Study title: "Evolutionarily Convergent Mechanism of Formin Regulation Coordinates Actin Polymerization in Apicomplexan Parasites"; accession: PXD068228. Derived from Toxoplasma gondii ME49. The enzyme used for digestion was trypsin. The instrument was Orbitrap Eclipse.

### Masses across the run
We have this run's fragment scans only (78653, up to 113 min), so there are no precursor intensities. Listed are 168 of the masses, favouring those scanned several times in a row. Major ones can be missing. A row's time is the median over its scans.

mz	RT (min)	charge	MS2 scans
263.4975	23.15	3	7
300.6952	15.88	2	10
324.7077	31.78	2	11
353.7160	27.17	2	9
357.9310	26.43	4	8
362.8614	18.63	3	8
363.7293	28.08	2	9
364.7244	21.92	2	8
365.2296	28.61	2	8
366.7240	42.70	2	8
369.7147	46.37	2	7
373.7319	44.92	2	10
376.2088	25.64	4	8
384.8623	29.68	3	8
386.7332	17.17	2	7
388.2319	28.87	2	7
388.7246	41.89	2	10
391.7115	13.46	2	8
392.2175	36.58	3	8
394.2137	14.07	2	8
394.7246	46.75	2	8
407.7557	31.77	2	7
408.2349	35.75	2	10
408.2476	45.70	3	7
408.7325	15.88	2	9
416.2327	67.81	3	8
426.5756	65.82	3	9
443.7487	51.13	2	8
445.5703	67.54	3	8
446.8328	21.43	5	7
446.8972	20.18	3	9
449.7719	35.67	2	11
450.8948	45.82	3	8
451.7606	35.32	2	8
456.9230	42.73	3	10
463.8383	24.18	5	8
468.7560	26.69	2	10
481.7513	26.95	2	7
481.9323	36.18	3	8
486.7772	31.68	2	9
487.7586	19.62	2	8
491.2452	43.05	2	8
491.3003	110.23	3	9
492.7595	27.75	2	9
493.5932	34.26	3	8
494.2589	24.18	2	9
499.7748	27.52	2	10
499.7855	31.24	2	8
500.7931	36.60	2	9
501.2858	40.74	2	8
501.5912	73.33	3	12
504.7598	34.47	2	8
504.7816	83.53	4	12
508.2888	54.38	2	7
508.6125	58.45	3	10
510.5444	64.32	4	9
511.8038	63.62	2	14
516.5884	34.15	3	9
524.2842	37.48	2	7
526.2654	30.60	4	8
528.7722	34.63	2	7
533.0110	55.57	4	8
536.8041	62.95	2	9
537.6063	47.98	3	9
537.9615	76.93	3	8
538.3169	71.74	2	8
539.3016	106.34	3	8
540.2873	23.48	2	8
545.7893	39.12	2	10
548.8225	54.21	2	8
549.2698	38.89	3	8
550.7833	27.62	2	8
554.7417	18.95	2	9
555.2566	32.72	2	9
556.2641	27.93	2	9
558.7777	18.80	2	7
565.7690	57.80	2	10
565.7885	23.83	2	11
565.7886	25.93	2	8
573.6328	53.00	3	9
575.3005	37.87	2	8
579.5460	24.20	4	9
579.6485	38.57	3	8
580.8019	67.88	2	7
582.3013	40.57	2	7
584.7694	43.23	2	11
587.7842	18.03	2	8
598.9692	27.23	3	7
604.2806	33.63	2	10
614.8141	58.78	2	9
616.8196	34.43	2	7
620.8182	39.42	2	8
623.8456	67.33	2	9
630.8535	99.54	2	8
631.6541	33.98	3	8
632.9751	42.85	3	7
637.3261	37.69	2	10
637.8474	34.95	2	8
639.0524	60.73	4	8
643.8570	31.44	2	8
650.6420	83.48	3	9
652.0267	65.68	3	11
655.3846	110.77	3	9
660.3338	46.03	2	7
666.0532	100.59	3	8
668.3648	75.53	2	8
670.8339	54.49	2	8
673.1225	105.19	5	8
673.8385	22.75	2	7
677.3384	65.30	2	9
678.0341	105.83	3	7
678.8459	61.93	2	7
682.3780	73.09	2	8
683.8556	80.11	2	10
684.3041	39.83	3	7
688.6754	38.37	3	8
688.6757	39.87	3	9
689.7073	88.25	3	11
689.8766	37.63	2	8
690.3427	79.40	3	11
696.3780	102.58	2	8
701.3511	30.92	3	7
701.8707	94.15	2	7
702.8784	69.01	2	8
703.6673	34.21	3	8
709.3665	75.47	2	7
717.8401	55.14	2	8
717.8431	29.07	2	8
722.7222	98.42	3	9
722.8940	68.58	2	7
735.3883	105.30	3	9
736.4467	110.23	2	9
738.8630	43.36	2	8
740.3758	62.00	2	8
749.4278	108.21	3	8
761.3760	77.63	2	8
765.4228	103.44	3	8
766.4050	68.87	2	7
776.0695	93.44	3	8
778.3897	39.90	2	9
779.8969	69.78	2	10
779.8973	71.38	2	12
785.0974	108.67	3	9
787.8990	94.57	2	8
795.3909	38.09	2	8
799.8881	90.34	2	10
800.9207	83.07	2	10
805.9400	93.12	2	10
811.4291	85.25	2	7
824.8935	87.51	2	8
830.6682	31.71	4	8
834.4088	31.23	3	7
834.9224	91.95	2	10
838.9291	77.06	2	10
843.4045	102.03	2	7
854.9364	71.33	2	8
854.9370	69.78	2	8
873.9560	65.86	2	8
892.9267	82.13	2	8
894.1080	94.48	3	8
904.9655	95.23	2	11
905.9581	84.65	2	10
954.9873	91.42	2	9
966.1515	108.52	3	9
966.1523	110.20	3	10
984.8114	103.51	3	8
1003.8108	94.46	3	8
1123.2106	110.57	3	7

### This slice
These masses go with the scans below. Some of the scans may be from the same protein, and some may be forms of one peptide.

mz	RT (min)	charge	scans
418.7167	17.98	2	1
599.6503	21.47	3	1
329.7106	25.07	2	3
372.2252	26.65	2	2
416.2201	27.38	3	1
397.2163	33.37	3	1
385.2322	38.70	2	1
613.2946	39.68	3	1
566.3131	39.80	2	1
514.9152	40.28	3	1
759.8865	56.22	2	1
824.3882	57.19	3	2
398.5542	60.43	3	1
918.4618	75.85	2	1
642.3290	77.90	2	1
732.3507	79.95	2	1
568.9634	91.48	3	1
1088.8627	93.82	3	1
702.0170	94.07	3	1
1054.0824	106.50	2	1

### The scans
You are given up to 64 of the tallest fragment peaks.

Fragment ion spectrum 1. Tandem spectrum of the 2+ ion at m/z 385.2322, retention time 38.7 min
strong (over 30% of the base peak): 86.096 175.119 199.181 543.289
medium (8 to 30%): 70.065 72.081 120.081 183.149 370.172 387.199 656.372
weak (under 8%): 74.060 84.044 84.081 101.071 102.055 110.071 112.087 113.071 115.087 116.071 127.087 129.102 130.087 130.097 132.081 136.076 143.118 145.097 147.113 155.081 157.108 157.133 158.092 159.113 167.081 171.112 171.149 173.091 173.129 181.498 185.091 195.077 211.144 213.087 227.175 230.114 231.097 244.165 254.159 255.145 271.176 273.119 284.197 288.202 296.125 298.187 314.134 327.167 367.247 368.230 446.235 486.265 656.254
Peptide: LLGVPDR, high
From: Uncharacterized protein (TGME49_292950, A0A125YMU5)
Labelled peaks:
* 175.119 = y1
* 387.199 = y3
* 486.265 = y4
* 543.289 = y5
* 656.372 = y6
* 227.175 = b2
* 284.197 = b3
* 157.108 = y1-H2O
* 158.092 = y1-NH3
* 273.119 = y2-NH3
* 370.172 = y3-NH3
* 199.181 = a2
* 143.118 = int. LG-CO
* 171.112 = int. LG
* 185.091 = int. PD-CO
* 213.087 = int. PD
* 70.065 = immonium P
* 72.081 = immonium V
* 86.096 = immonium L/I
* 112.087 = immonium R-NH3

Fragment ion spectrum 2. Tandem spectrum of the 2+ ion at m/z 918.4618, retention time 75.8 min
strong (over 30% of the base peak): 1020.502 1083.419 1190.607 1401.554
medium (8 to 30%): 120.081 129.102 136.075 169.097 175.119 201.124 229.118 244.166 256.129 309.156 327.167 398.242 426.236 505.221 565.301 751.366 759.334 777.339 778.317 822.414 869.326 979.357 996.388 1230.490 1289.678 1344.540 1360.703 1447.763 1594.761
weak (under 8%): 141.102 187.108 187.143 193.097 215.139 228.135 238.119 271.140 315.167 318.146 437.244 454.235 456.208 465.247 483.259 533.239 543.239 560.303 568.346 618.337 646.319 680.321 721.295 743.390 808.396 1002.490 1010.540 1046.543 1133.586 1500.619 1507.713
Peptide: GYPASAVGLPTAADSSFPK, high
From: Uncharacterized protein (TGME49_292950, A0A125YMU5)
Labelled peaks:
* 244.166 = y2
* 565.301 = y5
* 680.321 = y6
* 751.366 = y7
* 1020.502 = y10
* 1133.586 = y11
* 1190.607 = y12
* 1289.678 = y13
* 1360.703 = y14
* 1447.763 = y15
* 318.146 = b3
* 646.319 = b7
* 129.102 = y1-H2O
* 1002.490 = y10-H2O
* 193.097 = a2
* 228.135 = int. AVG
* 238.119 = int. PAS-H2O
* 256.129 = int. PAS
* 315.167 = int. SAVG
* 327.167 = int. PASA
* 426.236 = int. PASAV
* 456.208 = int. PTAAD
* 483.259 = int. PASAVG
* 543.239 = int. PTAADS
* 120.081 = immonium F
* 136.075 = immonium Y

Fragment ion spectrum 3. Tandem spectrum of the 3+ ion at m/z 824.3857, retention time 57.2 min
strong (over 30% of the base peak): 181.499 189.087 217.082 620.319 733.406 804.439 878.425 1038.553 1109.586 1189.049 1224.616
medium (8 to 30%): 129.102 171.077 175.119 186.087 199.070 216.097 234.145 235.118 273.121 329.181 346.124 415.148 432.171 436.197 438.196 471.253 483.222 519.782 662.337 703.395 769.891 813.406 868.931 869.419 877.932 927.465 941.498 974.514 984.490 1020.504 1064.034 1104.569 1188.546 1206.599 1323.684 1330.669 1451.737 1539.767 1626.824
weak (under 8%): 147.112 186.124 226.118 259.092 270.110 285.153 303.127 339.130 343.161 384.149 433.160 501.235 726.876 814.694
Peptide: SEESANVESSQVDAPHALALTC[+57.0215]R, high
From: ALG11 mannosyltransferase N-terminal domain-containing protein (TGME49_246982, S8EV72)
Labelled peaks:
* 175.119 = y1
* 436.197 = y3
* 620.319 = y5
* 733.406 = y6
* 804.439 = y7
* 941.498 = y8
* 471.253 = y8 2+
* 1038.553 = y9
* 519.782 = y9 2+
* 1109.586 = y10
* 1224.616 = y11
* 1323.684 = y12
* 1451.737 = y13
* 769.891 = y14 2+
* 813.406 = y15 2+
* 877.932 = y16 2+
* 927.465 = y17 2+
* 984.490 = y18 2+
* 217.082 = b2
* 346.124 = b3
* 433.160 = b4
* 1206.599 = y11-H2O
* 868.931 = y16-H2O 2+
* 869.419 = y16-NH3 2+
* 199.070 = b2-H2O
* 415.148 = b4-H2O
* 189.087 = a2
* 186.087 = int. AN
* 216.097 = int. SQ
* 235.118 = int. PH
* 259.092 = int. EE
* 273.121 = int. SAN
* 285.153 = int. ANV
* 303.127 = int. SSQ
* 343.161 = int. NVE
* 432.171 = int. ESSQ

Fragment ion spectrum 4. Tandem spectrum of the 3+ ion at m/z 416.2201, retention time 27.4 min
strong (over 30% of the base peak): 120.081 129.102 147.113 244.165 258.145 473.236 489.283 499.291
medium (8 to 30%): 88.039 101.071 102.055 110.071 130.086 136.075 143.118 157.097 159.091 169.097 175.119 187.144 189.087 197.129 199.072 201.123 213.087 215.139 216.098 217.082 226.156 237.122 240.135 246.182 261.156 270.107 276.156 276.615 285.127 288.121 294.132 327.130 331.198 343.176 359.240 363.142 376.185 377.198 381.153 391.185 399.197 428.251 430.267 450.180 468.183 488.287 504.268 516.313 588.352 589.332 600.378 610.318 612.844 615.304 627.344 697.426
Peptide: KGELAQFPDGGK, high
From: NADH-cytochrome b5 reductase (TGME49_262910, A0A125YK00)
Labelled peaks:
* 147.113 = y1
* 261.156 = y3
* 376.185 = y4
* 473.236 = y5
* 237.122 = y5 2+
* 428.251 = b4
* 499.291 = b5
* 627.344 = b6
* 129.102 = y1-H2O
* 130.086 = y1-NH3
* 169.097 = b2-NH3
* 610.318 = b6-NH3
* 270.107 = int. PDG
* 327.130 = int. PDGG
* 88.039 = immonium D
* 101.071 = immonium Q
* 102.055 = immonium E
* 120.081 = immonium F

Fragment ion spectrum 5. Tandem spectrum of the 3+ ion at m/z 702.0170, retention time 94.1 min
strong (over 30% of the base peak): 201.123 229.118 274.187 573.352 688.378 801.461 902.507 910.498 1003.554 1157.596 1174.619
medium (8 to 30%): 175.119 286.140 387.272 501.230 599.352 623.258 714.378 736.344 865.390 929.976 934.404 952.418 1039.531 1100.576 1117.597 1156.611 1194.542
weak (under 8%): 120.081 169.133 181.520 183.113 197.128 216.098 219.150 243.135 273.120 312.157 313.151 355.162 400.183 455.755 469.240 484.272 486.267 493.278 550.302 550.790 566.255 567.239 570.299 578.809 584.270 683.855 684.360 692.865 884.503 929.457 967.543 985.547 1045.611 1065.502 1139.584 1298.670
Peptide: HDSPWLESLEPVDLPDVR, high
From: ALG11 mannosyltransferase N-terminal domain-containing protein (TGME49_246982, S8EV72)
Labelled peaks:
* 175.119 = y1
* 274.187 = y2
* 486.267 = y4
* 599.352 = y5
* 714.378 = y6
* 910.498 = y8
* 455.755 = y8 2+
* 623.258 = b5
* 736.344 = b6
* 865.390 = b7
* 952.418 = b8
* 1065.502 = b9
* 1194.542 = b10
* 469.240 = y4-NH3
* 934.404 = b8-H2O
* 312.157 = int. PVD
Probable co-eluting peptide: DLGNTTLDWIVR (2+), giving b2 229.118, b3 286.140, y3 387.272, b4 400.183, b5 501.230, y4 573.352, y5 688.378, y6 801.461, y7 902.507, y8 1003.554, y9 1117.597, y10 1174.619

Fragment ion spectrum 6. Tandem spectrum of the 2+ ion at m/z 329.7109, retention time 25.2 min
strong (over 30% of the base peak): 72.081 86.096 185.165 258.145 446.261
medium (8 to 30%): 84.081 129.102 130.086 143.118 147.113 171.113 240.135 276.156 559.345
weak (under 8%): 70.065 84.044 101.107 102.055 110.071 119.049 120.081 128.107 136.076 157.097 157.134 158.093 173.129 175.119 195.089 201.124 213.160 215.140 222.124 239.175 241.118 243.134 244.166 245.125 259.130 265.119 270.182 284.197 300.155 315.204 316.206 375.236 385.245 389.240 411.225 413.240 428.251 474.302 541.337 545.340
Peptide: unknown

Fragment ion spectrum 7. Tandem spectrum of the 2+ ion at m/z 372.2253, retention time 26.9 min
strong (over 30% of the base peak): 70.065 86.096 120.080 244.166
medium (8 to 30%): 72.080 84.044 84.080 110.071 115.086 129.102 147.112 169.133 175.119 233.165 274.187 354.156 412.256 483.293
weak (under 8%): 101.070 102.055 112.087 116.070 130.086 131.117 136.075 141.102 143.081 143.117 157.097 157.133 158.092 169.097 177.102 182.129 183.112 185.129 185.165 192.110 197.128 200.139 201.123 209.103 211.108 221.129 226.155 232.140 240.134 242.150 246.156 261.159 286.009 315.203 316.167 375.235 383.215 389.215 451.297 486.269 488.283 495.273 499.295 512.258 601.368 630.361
Peptide: LFAPAPK, high
From: NADH-cytochrome b5 reductase (TGME49_262910, A0A125YK00)
Labelled peaks:
* 147.112 = y1
* 244.166 = y2
* 315.203 = y3
* 412.256 = y4
* 483.293 = y5
* 242.150 = y5 2+
* 630.361 = y6
* 261.159 = b2
* 129.102 = y1-H2O
* 130.086 = y1-NH3
* 226.155 = y2-H2O
* 233.165 = a2
* 141.102 = int. AP-CO
* 169.097 = int. AP
* 240.134 = int. APA
* 316.167 = int. FAP
* 70.065 = immonium P
* 84.080 = immonium K-NH3
* 86.096 = immonium L/I
* 120.080 = immonium F

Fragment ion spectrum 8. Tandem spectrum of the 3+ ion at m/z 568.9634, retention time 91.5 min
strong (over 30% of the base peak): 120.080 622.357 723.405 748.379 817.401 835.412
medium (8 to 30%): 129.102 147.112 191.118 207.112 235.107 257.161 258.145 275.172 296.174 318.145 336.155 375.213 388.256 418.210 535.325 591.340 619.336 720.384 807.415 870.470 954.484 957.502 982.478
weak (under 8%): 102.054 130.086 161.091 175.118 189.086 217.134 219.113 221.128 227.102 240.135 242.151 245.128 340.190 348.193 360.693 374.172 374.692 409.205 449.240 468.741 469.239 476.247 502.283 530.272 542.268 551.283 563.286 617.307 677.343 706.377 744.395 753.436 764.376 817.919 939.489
Peptide: AFRPFESFTSFLQK, high
From: Uncharacterized protein (TGME49_292950, A0A125YMU5)
Labelled peaks:
* 147.112 = y1
* 275.172 = y2
* 388.256 = y3
* 535.325 = y4
* 622.357 = y5
* 723.405 = y6
* 870.470 = y7
* 957.502 = y8
* 617.307 = y10 2+
* 219.113 = b2
* 375.213 = b3
* 619.336 = b5
* 748.379 = b6
* 374.692 = b6 2+
* 835.412 = b7
* 418.210 = b7 2+
* 982.478 = b8
* 542.268 = b9 2+
* 129.102 = y1-H2O
* 130.086 = y1-NH3
* 257.161 = y2-H2O
* 258.145 = y2-NH3
* 706.377 = y6-NH3
* 939.489 = y8-H2O
* 817.401 = b7-H2O
* 409.205 = b7-H2O 2+
* 191.118 = a2
* 591.340 = a5
* 720.384 = a6
* 807.415 = a7
* 954.484 = a8
* 563.286 = parent-NH3 3+
* 161.091 = int. TS-CO
* 189.086 = int. TS
* 207.112 = int. SF-CO
* 217.134 = int. PF-CO
* 235.107 = int. SF
* 242.151 = int. LQ
* 245.128 = int. PF
* 318.145 = int. SFT-H2O
* 336.155 = int. SFT
* 348.193 = int. SFL
* 374.172 = int. PFE
* 449.240 = int. TSFL
* 476.247 = int. SFLQ
* 530.272 = int. RPFE
* 102.054 = immonium E
* 120.080 = immonium F

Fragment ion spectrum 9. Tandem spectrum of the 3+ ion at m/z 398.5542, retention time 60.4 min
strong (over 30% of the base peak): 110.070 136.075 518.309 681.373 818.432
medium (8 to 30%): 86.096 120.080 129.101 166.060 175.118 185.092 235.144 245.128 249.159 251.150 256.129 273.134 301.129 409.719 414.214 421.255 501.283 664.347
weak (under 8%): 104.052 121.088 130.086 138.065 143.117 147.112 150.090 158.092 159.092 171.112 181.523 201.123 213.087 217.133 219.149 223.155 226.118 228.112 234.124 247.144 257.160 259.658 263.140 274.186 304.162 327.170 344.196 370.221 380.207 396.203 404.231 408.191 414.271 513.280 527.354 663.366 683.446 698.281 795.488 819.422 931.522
Peptide: VYIHYPFVR, high
From: ALG11 mannosyltransferase N-terminal domain-containing protein (TGME49_246982, S8EV72)
Labelled peaks:
* 175.118 = y1
* 274.186 = y2
* 421.255 = y3
* 518.309 = y4
* 259.658 = y4 2+
* 681.373 = y5
* 818.432 = y6
* 409.719 = y6 2+
* 931.522 = y7
* 263.140 = b2
* 513.280 = b4
* 158.092 = y1-NH3
* 257.160 = y2-NH3
* 404.231 = y3-NH3
* 501.283 = y4-NH3
* 664.347 = y5-NH3
* 245.128 = b2-H2O
* 235.144 = a2
* 219.149 = int. FV-CO
* 223.155 = int. IH-CO
* 247.144 = int. FV
* 251.150 = int. IH
* 273.134 = int. HY-CO
* 301.129 = int. HY
* 344.196 = int. PFV
* 408.191 = int. YPF
* 414.214 = int. YIH
* 86.096 = immonium L/I
* 110.070 = immonium H
* 120.080 = immonium F
* 136.075 = immonium Y

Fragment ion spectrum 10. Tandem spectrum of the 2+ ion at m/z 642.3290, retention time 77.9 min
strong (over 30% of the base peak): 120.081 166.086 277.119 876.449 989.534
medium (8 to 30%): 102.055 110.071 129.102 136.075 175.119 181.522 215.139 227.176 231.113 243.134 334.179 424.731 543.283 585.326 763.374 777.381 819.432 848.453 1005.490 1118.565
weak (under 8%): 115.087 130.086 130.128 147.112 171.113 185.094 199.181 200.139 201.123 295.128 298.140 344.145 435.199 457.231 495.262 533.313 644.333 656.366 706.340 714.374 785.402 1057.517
Peptide: LGYAKEDVLEF, high
From: NADH-cytochrome b5 reductase (TGME49_262910, A0A125YK00)
Labelled peaks:
* 166.086 = y1
* 295.128 = y2
* 171.113 = b2
* 334.179 = b3
* 533.313 = b5
* 777.381 = b7
* 876.449 = b8
* 989.534 = b9
* 495.262 = b9 2+
* 1118.565 = b10
* 277.119 = y2-H2O
* 644.333 = b6-H2O
* 848.453 = a8
* 200.139 = int. AK
* 215.139 = int. LE-CO
* 243.134 = int. LE
* 344.145 = int. EDV
* 457.231 = int. EDVL
* 102.055 = immonium E
* 120.081 = immonium F
* 136.075 = immonium Y

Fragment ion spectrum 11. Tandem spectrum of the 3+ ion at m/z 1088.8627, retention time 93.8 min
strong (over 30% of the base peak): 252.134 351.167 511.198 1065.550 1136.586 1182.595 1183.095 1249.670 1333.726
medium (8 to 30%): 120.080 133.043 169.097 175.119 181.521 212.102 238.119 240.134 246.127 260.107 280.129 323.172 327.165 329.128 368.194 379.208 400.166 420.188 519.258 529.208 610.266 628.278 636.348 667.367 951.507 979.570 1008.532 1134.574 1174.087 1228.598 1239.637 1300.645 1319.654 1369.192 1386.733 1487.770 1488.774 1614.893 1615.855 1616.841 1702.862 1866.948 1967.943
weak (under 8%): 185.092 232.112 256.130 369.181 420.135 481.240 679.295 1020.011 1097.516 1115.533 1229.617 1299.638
Peptide: EPAAC[+57.0215]VC[+57.0215]LPSAAATYSQTHLAGGPFASGLGFR, high
From: Uncharacterized protein (TGME49_292950, A0A125YMU5)
Labelled peaks:
* 175.119 = y1
* 379.208 = y3
* 636.348 = y6
* 951.507 = y9
* 1008.532 = y10
* 1065.550 = y11
* 1136.586 = y12
* 1249.670 = y13
* 1386.733 = y14
* 1487.770 = y15
* 1615.855 = y16
* 1702.862 = y17
* 1182.595 = y24 2+
* 369.181 = b4
* 529.208 = b5
* 628.278 = b6
* 1174.087 = y24-NH3 2+
* 280.129 = b3-H2O
* 351.167 = b4-H2O
* 511.198 = b5-H2O
* 610.266 = b6-H2O
* 169.097 = int. PA
* 185.092 = int. PS
* 212.102 = int. GGP
* 232.112 = int. C[+57.0215]V-CO
* 238.119 = int. PSA-H2O
* 240.134 = int. PAA
* 256.130 = int. PSA
* 260.107 = int. C[+57.0215]V
* 327.165 = int. PSAA
* 400.166 = int. PAAC[+57.0215]
* 420.135 = int. C[+57.0215]VC[+57.0215]
* 120.080 = immonium F
* 133.043 = immonium C(cam)
* 1488.774 = y15 iso1

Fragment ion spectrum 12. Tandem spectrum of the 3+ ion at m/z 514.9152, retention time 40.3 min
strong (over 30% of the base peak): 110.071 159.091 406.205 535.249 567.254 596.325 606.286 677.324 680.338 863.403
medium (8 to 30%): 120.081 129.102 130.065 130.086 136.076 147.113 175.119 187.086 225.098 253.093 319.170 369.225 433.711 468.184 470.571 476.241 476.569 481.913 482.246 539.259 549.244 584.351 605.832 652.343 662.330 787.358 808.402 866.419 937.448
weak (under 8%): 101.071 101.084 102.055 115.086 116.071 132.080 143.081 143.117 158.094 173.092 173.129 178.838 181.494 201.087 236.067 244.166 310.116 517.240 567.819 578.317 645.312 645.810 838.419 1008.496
Peptide: HSGEGVLWAAESGSR, high
From: Uncharacterized protein (TGME49_292950, A0A125YMU5)
Labelled peaks:
* 175.119 = y1
* 319.170 = y3
* 406.205 = y4
* 535.249 = y5
* 606.286 = y6
* 677.324 = y7
* 863.403 = y8
* 225.098 = b2
* 468.184 = b5
* 567.254 = b6
* 680.338 = b7
* 866.419 = b8
* 433.711 = b8 2+
* 937.448 = b9
* 1008.496 = b10
* 158.094 = y1-NH3
* 517.240 = y5-H2O
* 549.244 = b6-H2O
* 662.330 = b7-H2O
* 539.259 = a6
* 652.343 = a7
* 838.419 = a8
* 115.086 = int. AA-CO
* 143.081 = int. AA
* 173.092 = int. AE-CO
* 201.087 = int. AE
* 102.055 = immonium E
* 110.071 = immonium H
* 159.091 = immonium W

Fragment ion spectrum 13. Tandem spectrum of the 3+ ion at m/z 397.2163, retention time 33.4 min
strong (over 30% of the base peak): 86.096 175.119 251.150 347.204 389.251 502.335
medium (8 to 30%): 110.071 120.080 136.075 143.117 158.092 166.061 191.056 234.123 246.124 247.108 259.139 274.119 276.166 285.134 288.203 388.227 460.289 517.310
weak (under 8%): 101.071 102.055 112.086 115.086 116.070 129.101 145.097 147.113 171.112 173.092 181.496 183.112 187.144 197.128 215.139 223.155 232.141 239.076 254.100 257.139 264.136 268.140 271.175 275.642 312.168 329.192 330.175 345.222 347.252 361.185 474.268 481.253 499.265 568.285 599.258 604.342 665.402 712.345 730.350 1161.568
Peptide: IHFTSSGIATR, high
From: Uncharacterized protein (TGME49_292950, A0A125YMU5)
Labelled peaks:
* 175.119 = y1
* 276.166 = y2
* 347.204 = y3
* 460.289 = y4
* 517.310 = y5
* 604.342 = y6
* 251.150 = b2
* 499.265 = b4
* 730.350 = b7
* 158.092 = y1-NH3
* 259.139 = y2-NH3
* 329.192 = y3-H2O
* 330.175 = y3-NH3
* 481.253 = b4-H2O
* 568.285 = b5-H2O
* 712.345 = b7-H2O
* 223.155 = a2
* 143.117 = int. GI-CO
* 145.097 = int. AT-CO
* 171.112 = int. GI
* 173.092 = int. AT
* 257.139 = int. HF-CO
* 285.134 = int. HF
* 86.096 = immonium L/I
* 110.071 = immonium H
* 112.086 = immonium R-NH3
* 120.080 = immonium F

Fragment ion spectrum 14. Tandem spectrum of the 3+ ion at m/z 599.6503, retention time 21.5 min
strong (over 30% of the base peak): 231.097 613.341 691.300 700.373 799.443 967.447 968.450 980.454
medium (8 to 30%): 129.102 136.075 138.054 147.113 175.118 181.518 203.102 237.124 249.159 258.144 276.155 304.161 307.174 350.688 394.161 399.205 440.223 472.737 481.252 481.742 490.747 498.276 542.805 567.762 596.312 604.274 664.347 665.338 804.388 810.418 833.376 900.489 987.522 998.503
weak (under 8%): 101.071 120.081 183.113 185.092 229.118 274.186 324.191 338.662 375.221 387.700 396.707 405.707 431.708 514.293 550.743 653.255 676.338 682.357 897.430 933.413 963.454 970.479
Peptide: QNRVPSQSTVSPQNVR, high
From: Uncharacterized protein (TGME49_292950, A0A125YMU5)
Labelled peaks:
* 175.118 = y1
* 274.186 = y2
* 613.341 = y5
* 307.174 = y5 2+
* 700.373 = y6
* 350.688 = y6 2+
* 799.443 = y7
* 900.489 = y8
* 987.522 = y9
* 399.205 = b3
* 498.276 = b4
* 682.357 = b6
* 810.418 = b7
* 405.707 = b7 2+
* 998.503 = b9
* 596.312 = y5-NH3
* 970.479 = y9-NH3
* 481.252 = b4-NH3
* 664.347 = b6-H2O
* 665.338 = b6-NH3
* 396.707 = b7-H2O 2+
* 440.223 = b8-H2O 2+
* 490.747 = b9-H2O 2+
* 101.071 = a1
* 185.092 = int. PS

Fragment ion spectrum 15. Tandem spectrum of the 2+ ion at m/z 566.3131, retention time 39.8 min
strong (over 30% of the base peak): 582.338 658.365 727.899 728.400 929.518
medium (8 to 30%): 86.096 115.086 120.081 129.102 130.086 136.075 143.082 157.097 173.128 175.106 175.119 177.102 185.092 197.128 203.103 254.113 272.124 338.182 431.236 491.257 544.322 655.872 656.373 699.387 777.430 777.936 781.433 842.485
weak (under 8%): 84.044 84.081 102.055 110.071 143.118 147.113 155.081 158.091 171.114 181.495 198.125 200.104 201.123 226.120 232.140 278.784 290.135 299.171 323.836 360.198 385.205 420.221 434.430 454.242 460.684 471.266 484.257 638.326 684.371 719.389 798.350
Peptide: TTSLANLAQGR, fairly high
From: Uncharacterized protein (TGME49_292950, A0A125YMU5)
Labelled peaks:
* 175.119 = y1
* 232.140 = y2
* 360.198 = y3
* 431.236 = y4
* 544.322 = y5
* 658.365 = y6
* 842.485 = y8
* 929.518 = y9
* 203.103 = b2
* 290.135 = b3
* 158.091 = y1-NH3
* 185.092 = b2-H2O
* 272.124 = b3-H2O
* 385.205 = b4-H2O
* 175.106 = a2
* 299.171 = int. LAN
* 84.044 = immonium Q-NH3
* 86.096 = immonium L/I

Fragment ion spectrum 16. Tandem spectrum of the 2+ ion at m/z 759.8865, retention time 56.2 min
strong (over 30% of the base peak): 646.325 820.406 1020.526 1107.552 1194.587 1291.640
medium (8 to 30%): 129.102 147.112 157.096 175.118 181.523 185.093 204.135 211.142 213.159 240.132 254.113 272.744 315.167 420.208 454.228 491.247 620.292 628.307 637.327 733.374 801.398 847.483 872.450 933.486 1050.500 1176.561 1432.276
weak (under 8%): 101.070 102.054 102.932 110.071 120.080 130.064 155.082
Peptide: GGLPSSSLSLEASEGK, high
From: ALG11 mannosyltransferase N-terminal domain-containing protein (TGME49_246982, S8EV72)
Labelled peaks:
* 147.112 = y1
* 204.135 = y2
* 420.208 = y4
* 491.247 = y5
* 620.292 = y6
* 733.374 = y7
* 820.406 = y8
* 933.486 = y9
* 1020.526 = y10
* 1107.552 = y11
* 1194.587 = y12
* 1291.640 = y13
* 646.325 = y13 2+
* 129.102 = y1-H2O
* 315.167 = y3-H2O
* 157.096 = int. PS-CO
* 185.093 = int. PS
* 102.054 = immonium E

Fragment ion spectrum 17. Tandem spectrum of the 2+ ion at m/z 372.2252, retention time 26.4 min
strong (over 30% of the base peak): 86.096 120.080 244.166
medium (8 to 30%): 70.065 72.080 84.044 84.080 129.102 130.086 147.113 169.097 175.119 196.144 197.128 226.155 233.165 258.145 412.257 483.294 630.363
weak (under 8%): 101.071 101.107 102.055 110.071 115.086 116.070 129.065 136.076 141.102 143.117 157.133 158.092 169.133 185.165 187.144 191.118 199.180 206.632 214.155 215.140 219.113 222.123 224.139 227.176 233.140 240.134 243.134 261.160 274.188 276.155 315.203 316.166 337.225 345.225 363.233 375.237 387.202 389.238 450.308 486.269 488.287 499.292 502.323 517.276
The same precursor as scan 7. Recurring here: that scan's b2, y1, y2, y3, y4, y5 and y6.
Peptide: LFAPAPK, high
From: NADH-cytochrome b5 reductase (TGME49_262910, A0A125YK00)
Labelled peaks:
* 147.113 = y1
* 244.166 = y2
* 315.203 = y3
* 412.257 = y4
* 206.632 = y4 2+
* 483.294 = y5
* 630.363 = y6
* 261.160 = b2
* 129.102 = y1-H2O
* 130.086 = y1-NH3
* 226.155 = y2-H2O
* 233.165 = a2
* 141.102 = int. AP-CO
* 169.097 = int. AP
* 191.118 = int. FA-CO
* 219.113 = int. FA
* 240.134 = int. APA
* 316.166 = int. FAP
* 387.202 = int. FAPA
* 70.065 = immonium P
* 84.080 = immonium K-NH3
* 86.096 = immonium L/I
* 101.107 = immonium K
* 120.080 = immonium F

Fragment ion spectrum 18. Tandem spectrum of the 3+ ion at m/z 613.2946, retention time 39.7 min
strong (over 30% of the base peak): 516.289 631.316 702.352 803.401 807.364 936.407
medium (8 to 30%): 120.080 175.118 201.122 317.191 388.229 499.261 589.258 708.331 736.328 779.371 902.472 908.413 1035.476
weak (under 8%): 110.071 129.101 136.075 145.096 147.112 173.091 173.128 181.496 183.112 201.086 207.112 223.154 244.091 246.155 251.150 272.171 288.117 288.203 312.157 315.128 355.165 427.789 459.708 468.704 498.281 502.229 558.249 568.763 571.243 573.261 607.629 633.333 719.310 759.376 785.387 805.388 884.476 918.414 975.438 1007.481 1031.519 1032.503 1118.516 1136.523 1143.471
Peptide: TRDESFAEVTADQAAAR, high
From: Uncharacterized protein (TGME49_292950, A0A125YMU5)
Labelled peaks:
* 175.118 = y1
* 246.155 = y2
* 317.191 = y3
* 388.229 = y4
* 516.289 = y5
* 631.316 = y6
* 702.352 = y7
* 803.401 = y8
* 902.472 = y9
* 1031.519 = y10
* 502.229 = b4
* 589.258 = b5
* 736.328 = b6
* 807.364 = b7
* 936.407 = b8
* 468.704 = b8 2+
* 1035.476 = b9
* 1136.523 = b10
* 568.763 = b10 2+
* 499.261 = y5-NH3
* 785.387 = y8-H2O
* 571.243 = b5-H2O
* 1118.516 = b10-H2O
* 708.331 = a6
* 779.371 = a7
* 908.413 = a8
* 1007.481 = a9
* 145.096 = int. TA-CO
* 173.091 = int. TA
* 173.128 = int. VT-CO
* 183.112 = int. VT-H2O
* 201.086 = int. AE
* 201.122 = int. VT
* 244.091 = int. DQ
* 288.117 = int. TAD
* 315.128 = int. ADQ
* 120.080 = immonium F

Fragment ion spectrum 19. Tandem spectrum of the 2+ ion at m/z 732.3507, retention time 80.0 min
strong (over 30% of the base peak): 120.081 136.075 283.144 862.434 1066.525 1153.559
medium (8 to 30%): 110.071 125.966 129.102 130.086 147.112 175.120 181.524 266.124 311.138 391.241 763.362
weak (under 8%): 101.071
Peptide: YFSGFVNEEMLK, high
From: NADH-cytochrome b5 reductase (TGME49_262910, A0A125YK00)
Labelled peaks:
* 147.112 = y1
* 391.241 = y3
* 763.362 = y6
* 862.434 = y7
* 1066.525 = y9
* 1153.559 = y10
* 311.138 = b2
* 129.102 = y1-H2O
* 130.086 = y1-NH3
* 283.144 = a2
* 120.081 = immonium F
* 136.075 = immonium Y

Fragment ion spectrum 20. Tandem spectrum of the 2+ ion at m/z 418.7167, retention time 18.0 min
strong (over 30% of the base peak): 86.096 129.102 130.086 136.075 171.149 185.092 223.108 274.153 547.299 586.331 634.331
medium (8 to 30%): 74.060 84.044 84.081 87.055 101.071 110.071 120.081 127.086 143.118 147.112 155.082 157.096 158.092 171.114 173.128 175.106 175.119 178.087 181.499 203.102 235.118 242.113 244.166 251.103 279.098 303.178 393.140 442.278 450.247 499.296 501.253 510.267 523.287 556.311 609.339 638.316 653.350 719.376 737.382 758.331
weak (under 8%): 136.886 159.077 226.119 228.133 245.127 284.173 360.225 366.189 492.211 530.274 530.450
Peptide: TTSPFQR, fairly high
From: Uncharacterized protein (TGME49_292950, A0A125YMU5)
Labelled peaks:
* 175.119 = y1
* 303.178 = y2
* 450.247 = y3
* 547.299 = y4
* 274.153 = y4 2+
* 634.331 = y5
* 203.102 = b2
* 158.092 = y1-NH3
* 530.274 = y4-NH3
* 185.092 = b2-H2O
* 74.060 = a1
* 175.106 = a2
* 84.044 = immonium Q-NH3
* 101.071 = immonium Q
* 120.081 = immonium F

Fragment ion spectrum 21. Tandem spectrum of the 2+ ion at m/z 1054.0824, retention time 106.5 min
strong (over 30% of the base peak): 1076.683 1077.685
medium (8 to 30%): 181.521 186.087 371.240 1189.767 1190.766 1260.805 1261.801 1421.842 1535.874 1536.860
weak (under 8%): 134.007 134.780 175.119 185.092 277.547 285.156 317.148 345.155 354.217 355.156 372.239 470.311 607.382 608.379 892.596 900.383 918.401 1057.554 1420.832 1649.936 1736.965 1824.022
Peptide: ANVSSLDC[+57.0215]ALPSPLVLVPVR, high
From: ALG11 mannosyltransferase N-terminal domain-containing protein (TGME49_246982, S8EV72)
Labelled peaks:
* 175.119 = y1
* 371.240 = y3
* 470.311 = y4
* 892.596 = y8
* 1076.683 = y10
* 1189.767 = y11
* 1260.805 = y12
* 1420.832 = y13
* 1535.874 = y14
* 186.087 = b2
* 285.156 = b3
* 918.401 = b9
* 354.217 = y3-NH3
* 900.383 = b9-H2O
* 185.092 = int. PS
* 607.382 = int. PSPLVL
* 1077.685 = y10 iso1
* 1190.766 = y11 iso1
* 1261.801 = y12 iso1
* 1421.842 = y13 iso1

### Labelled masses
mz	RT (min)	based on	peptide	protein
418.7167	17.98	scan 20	TTSPFQR	Uncharacterized protein (A0A125YMU5)
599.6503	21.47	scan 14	QNRVPSQSTVSPQNVR	Uncharacterized protein (A0A125YMU5)
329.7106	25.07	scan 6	unlabelled	-
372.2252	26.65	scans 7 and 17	LFAPAPK	NADH-cytochrome b5 reductase (A0A125YK00)
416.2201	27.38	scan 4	KGELAQFPDGGK	NADH-cytochrome b5 reductase (A0A125YK00)
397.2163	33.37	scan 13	IHFTSSGIATR	Uncharacterized protein (A0A125YMU5)
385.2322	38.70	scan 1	LLGVPDR	Uncharacterized protein (A0A125YMU5)
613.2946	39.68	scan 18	TRDESFAEVTADQAAAR	Uncharacterized protein (A0A125YMU5)
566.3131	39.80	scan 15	TTSLANLAQGR	Uncharacterized protein (A0A125YMU5)
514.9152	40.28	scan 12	HSGEGVLWAAESGSR	Uncharacterized protein (A0A125YMU5)
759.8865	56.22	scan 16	GGLPSSSLSLEASEGK	ALG11 mannosyltransferase N-terminal domain-containing protein (S8EV72)
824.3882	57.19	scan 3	SEESANVESSQVDAPHALALTC[+57.0215]R	ALG11 mannosyltransferase N-terminal domain-containing protein (S8EV72)
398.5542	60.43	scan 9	VYIHYPFVR	ALG11 mannosyltransferase N-terminal domain-containing protein (S8EV72)
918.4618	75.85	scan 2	GYPASAVGLPTAADSSFPK	Uncharacterized protein (A0A125YMU5)
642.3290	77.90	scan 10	LGYAKEDVLEF	NADH-cytochrome b5 reductase (A0A125YK00)
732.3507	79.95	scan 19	YFSGFVNEEMLK	NADH-cytochrome b5 reductase (A0A125YK00)
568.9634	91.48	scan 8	AFRPFESFTSFLQK	Uncharacterized protein (A0A125YMU5)
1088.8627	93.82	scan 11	EPAAC[+57.0215]VC[+57.0215]LPSAAATYSQTHLAGGPFASGLGFR	Uncharacterized protein (A0A125YMU5)
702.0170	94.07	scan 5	HDSPWLESLEPVDLPDVR	ALG11 mannosyltransferase N-terminal domain-containing protein (S8EV72)
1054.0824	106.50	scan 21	ANVSSLDC[+57.0215]ALPSPLVLVPVR	ALG11 mannosyltransferase N-terminal domain-containing protein (S8EV72)

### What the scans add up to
- Scans 1, 2, 8, 11, 12, 13, 14, 15, 18 and 20: 10 peptides of Uncharacterized protein (TGME49_292950, A0A125YMU5). These scans cover residues 1288-1305, 1352-1370, 1394-1408, 1628-1659, 1687-1702, 1741-1754, 1764-1780, 1812-1818 and 1827-1837 of its 1979 residues.
- Scans 3, 5, 9, 16 and 21: 5 peptides of ALG11 mannosyltransferase N-terminal domain-containing protein (TGME49_246982, S8EV72). These scans cover residues 156-173, 281-316, 426-434 and 920-942 of its 1042 residues.
- Scans 4, 7, 10, 17 and 19: 4 peptides of NADH-cytochrome b5 reductase (TGME49_262910, A0A125YK00). These scans cover residues 109-115, 160-171, 287-298 and 329-339 of its 339 residues.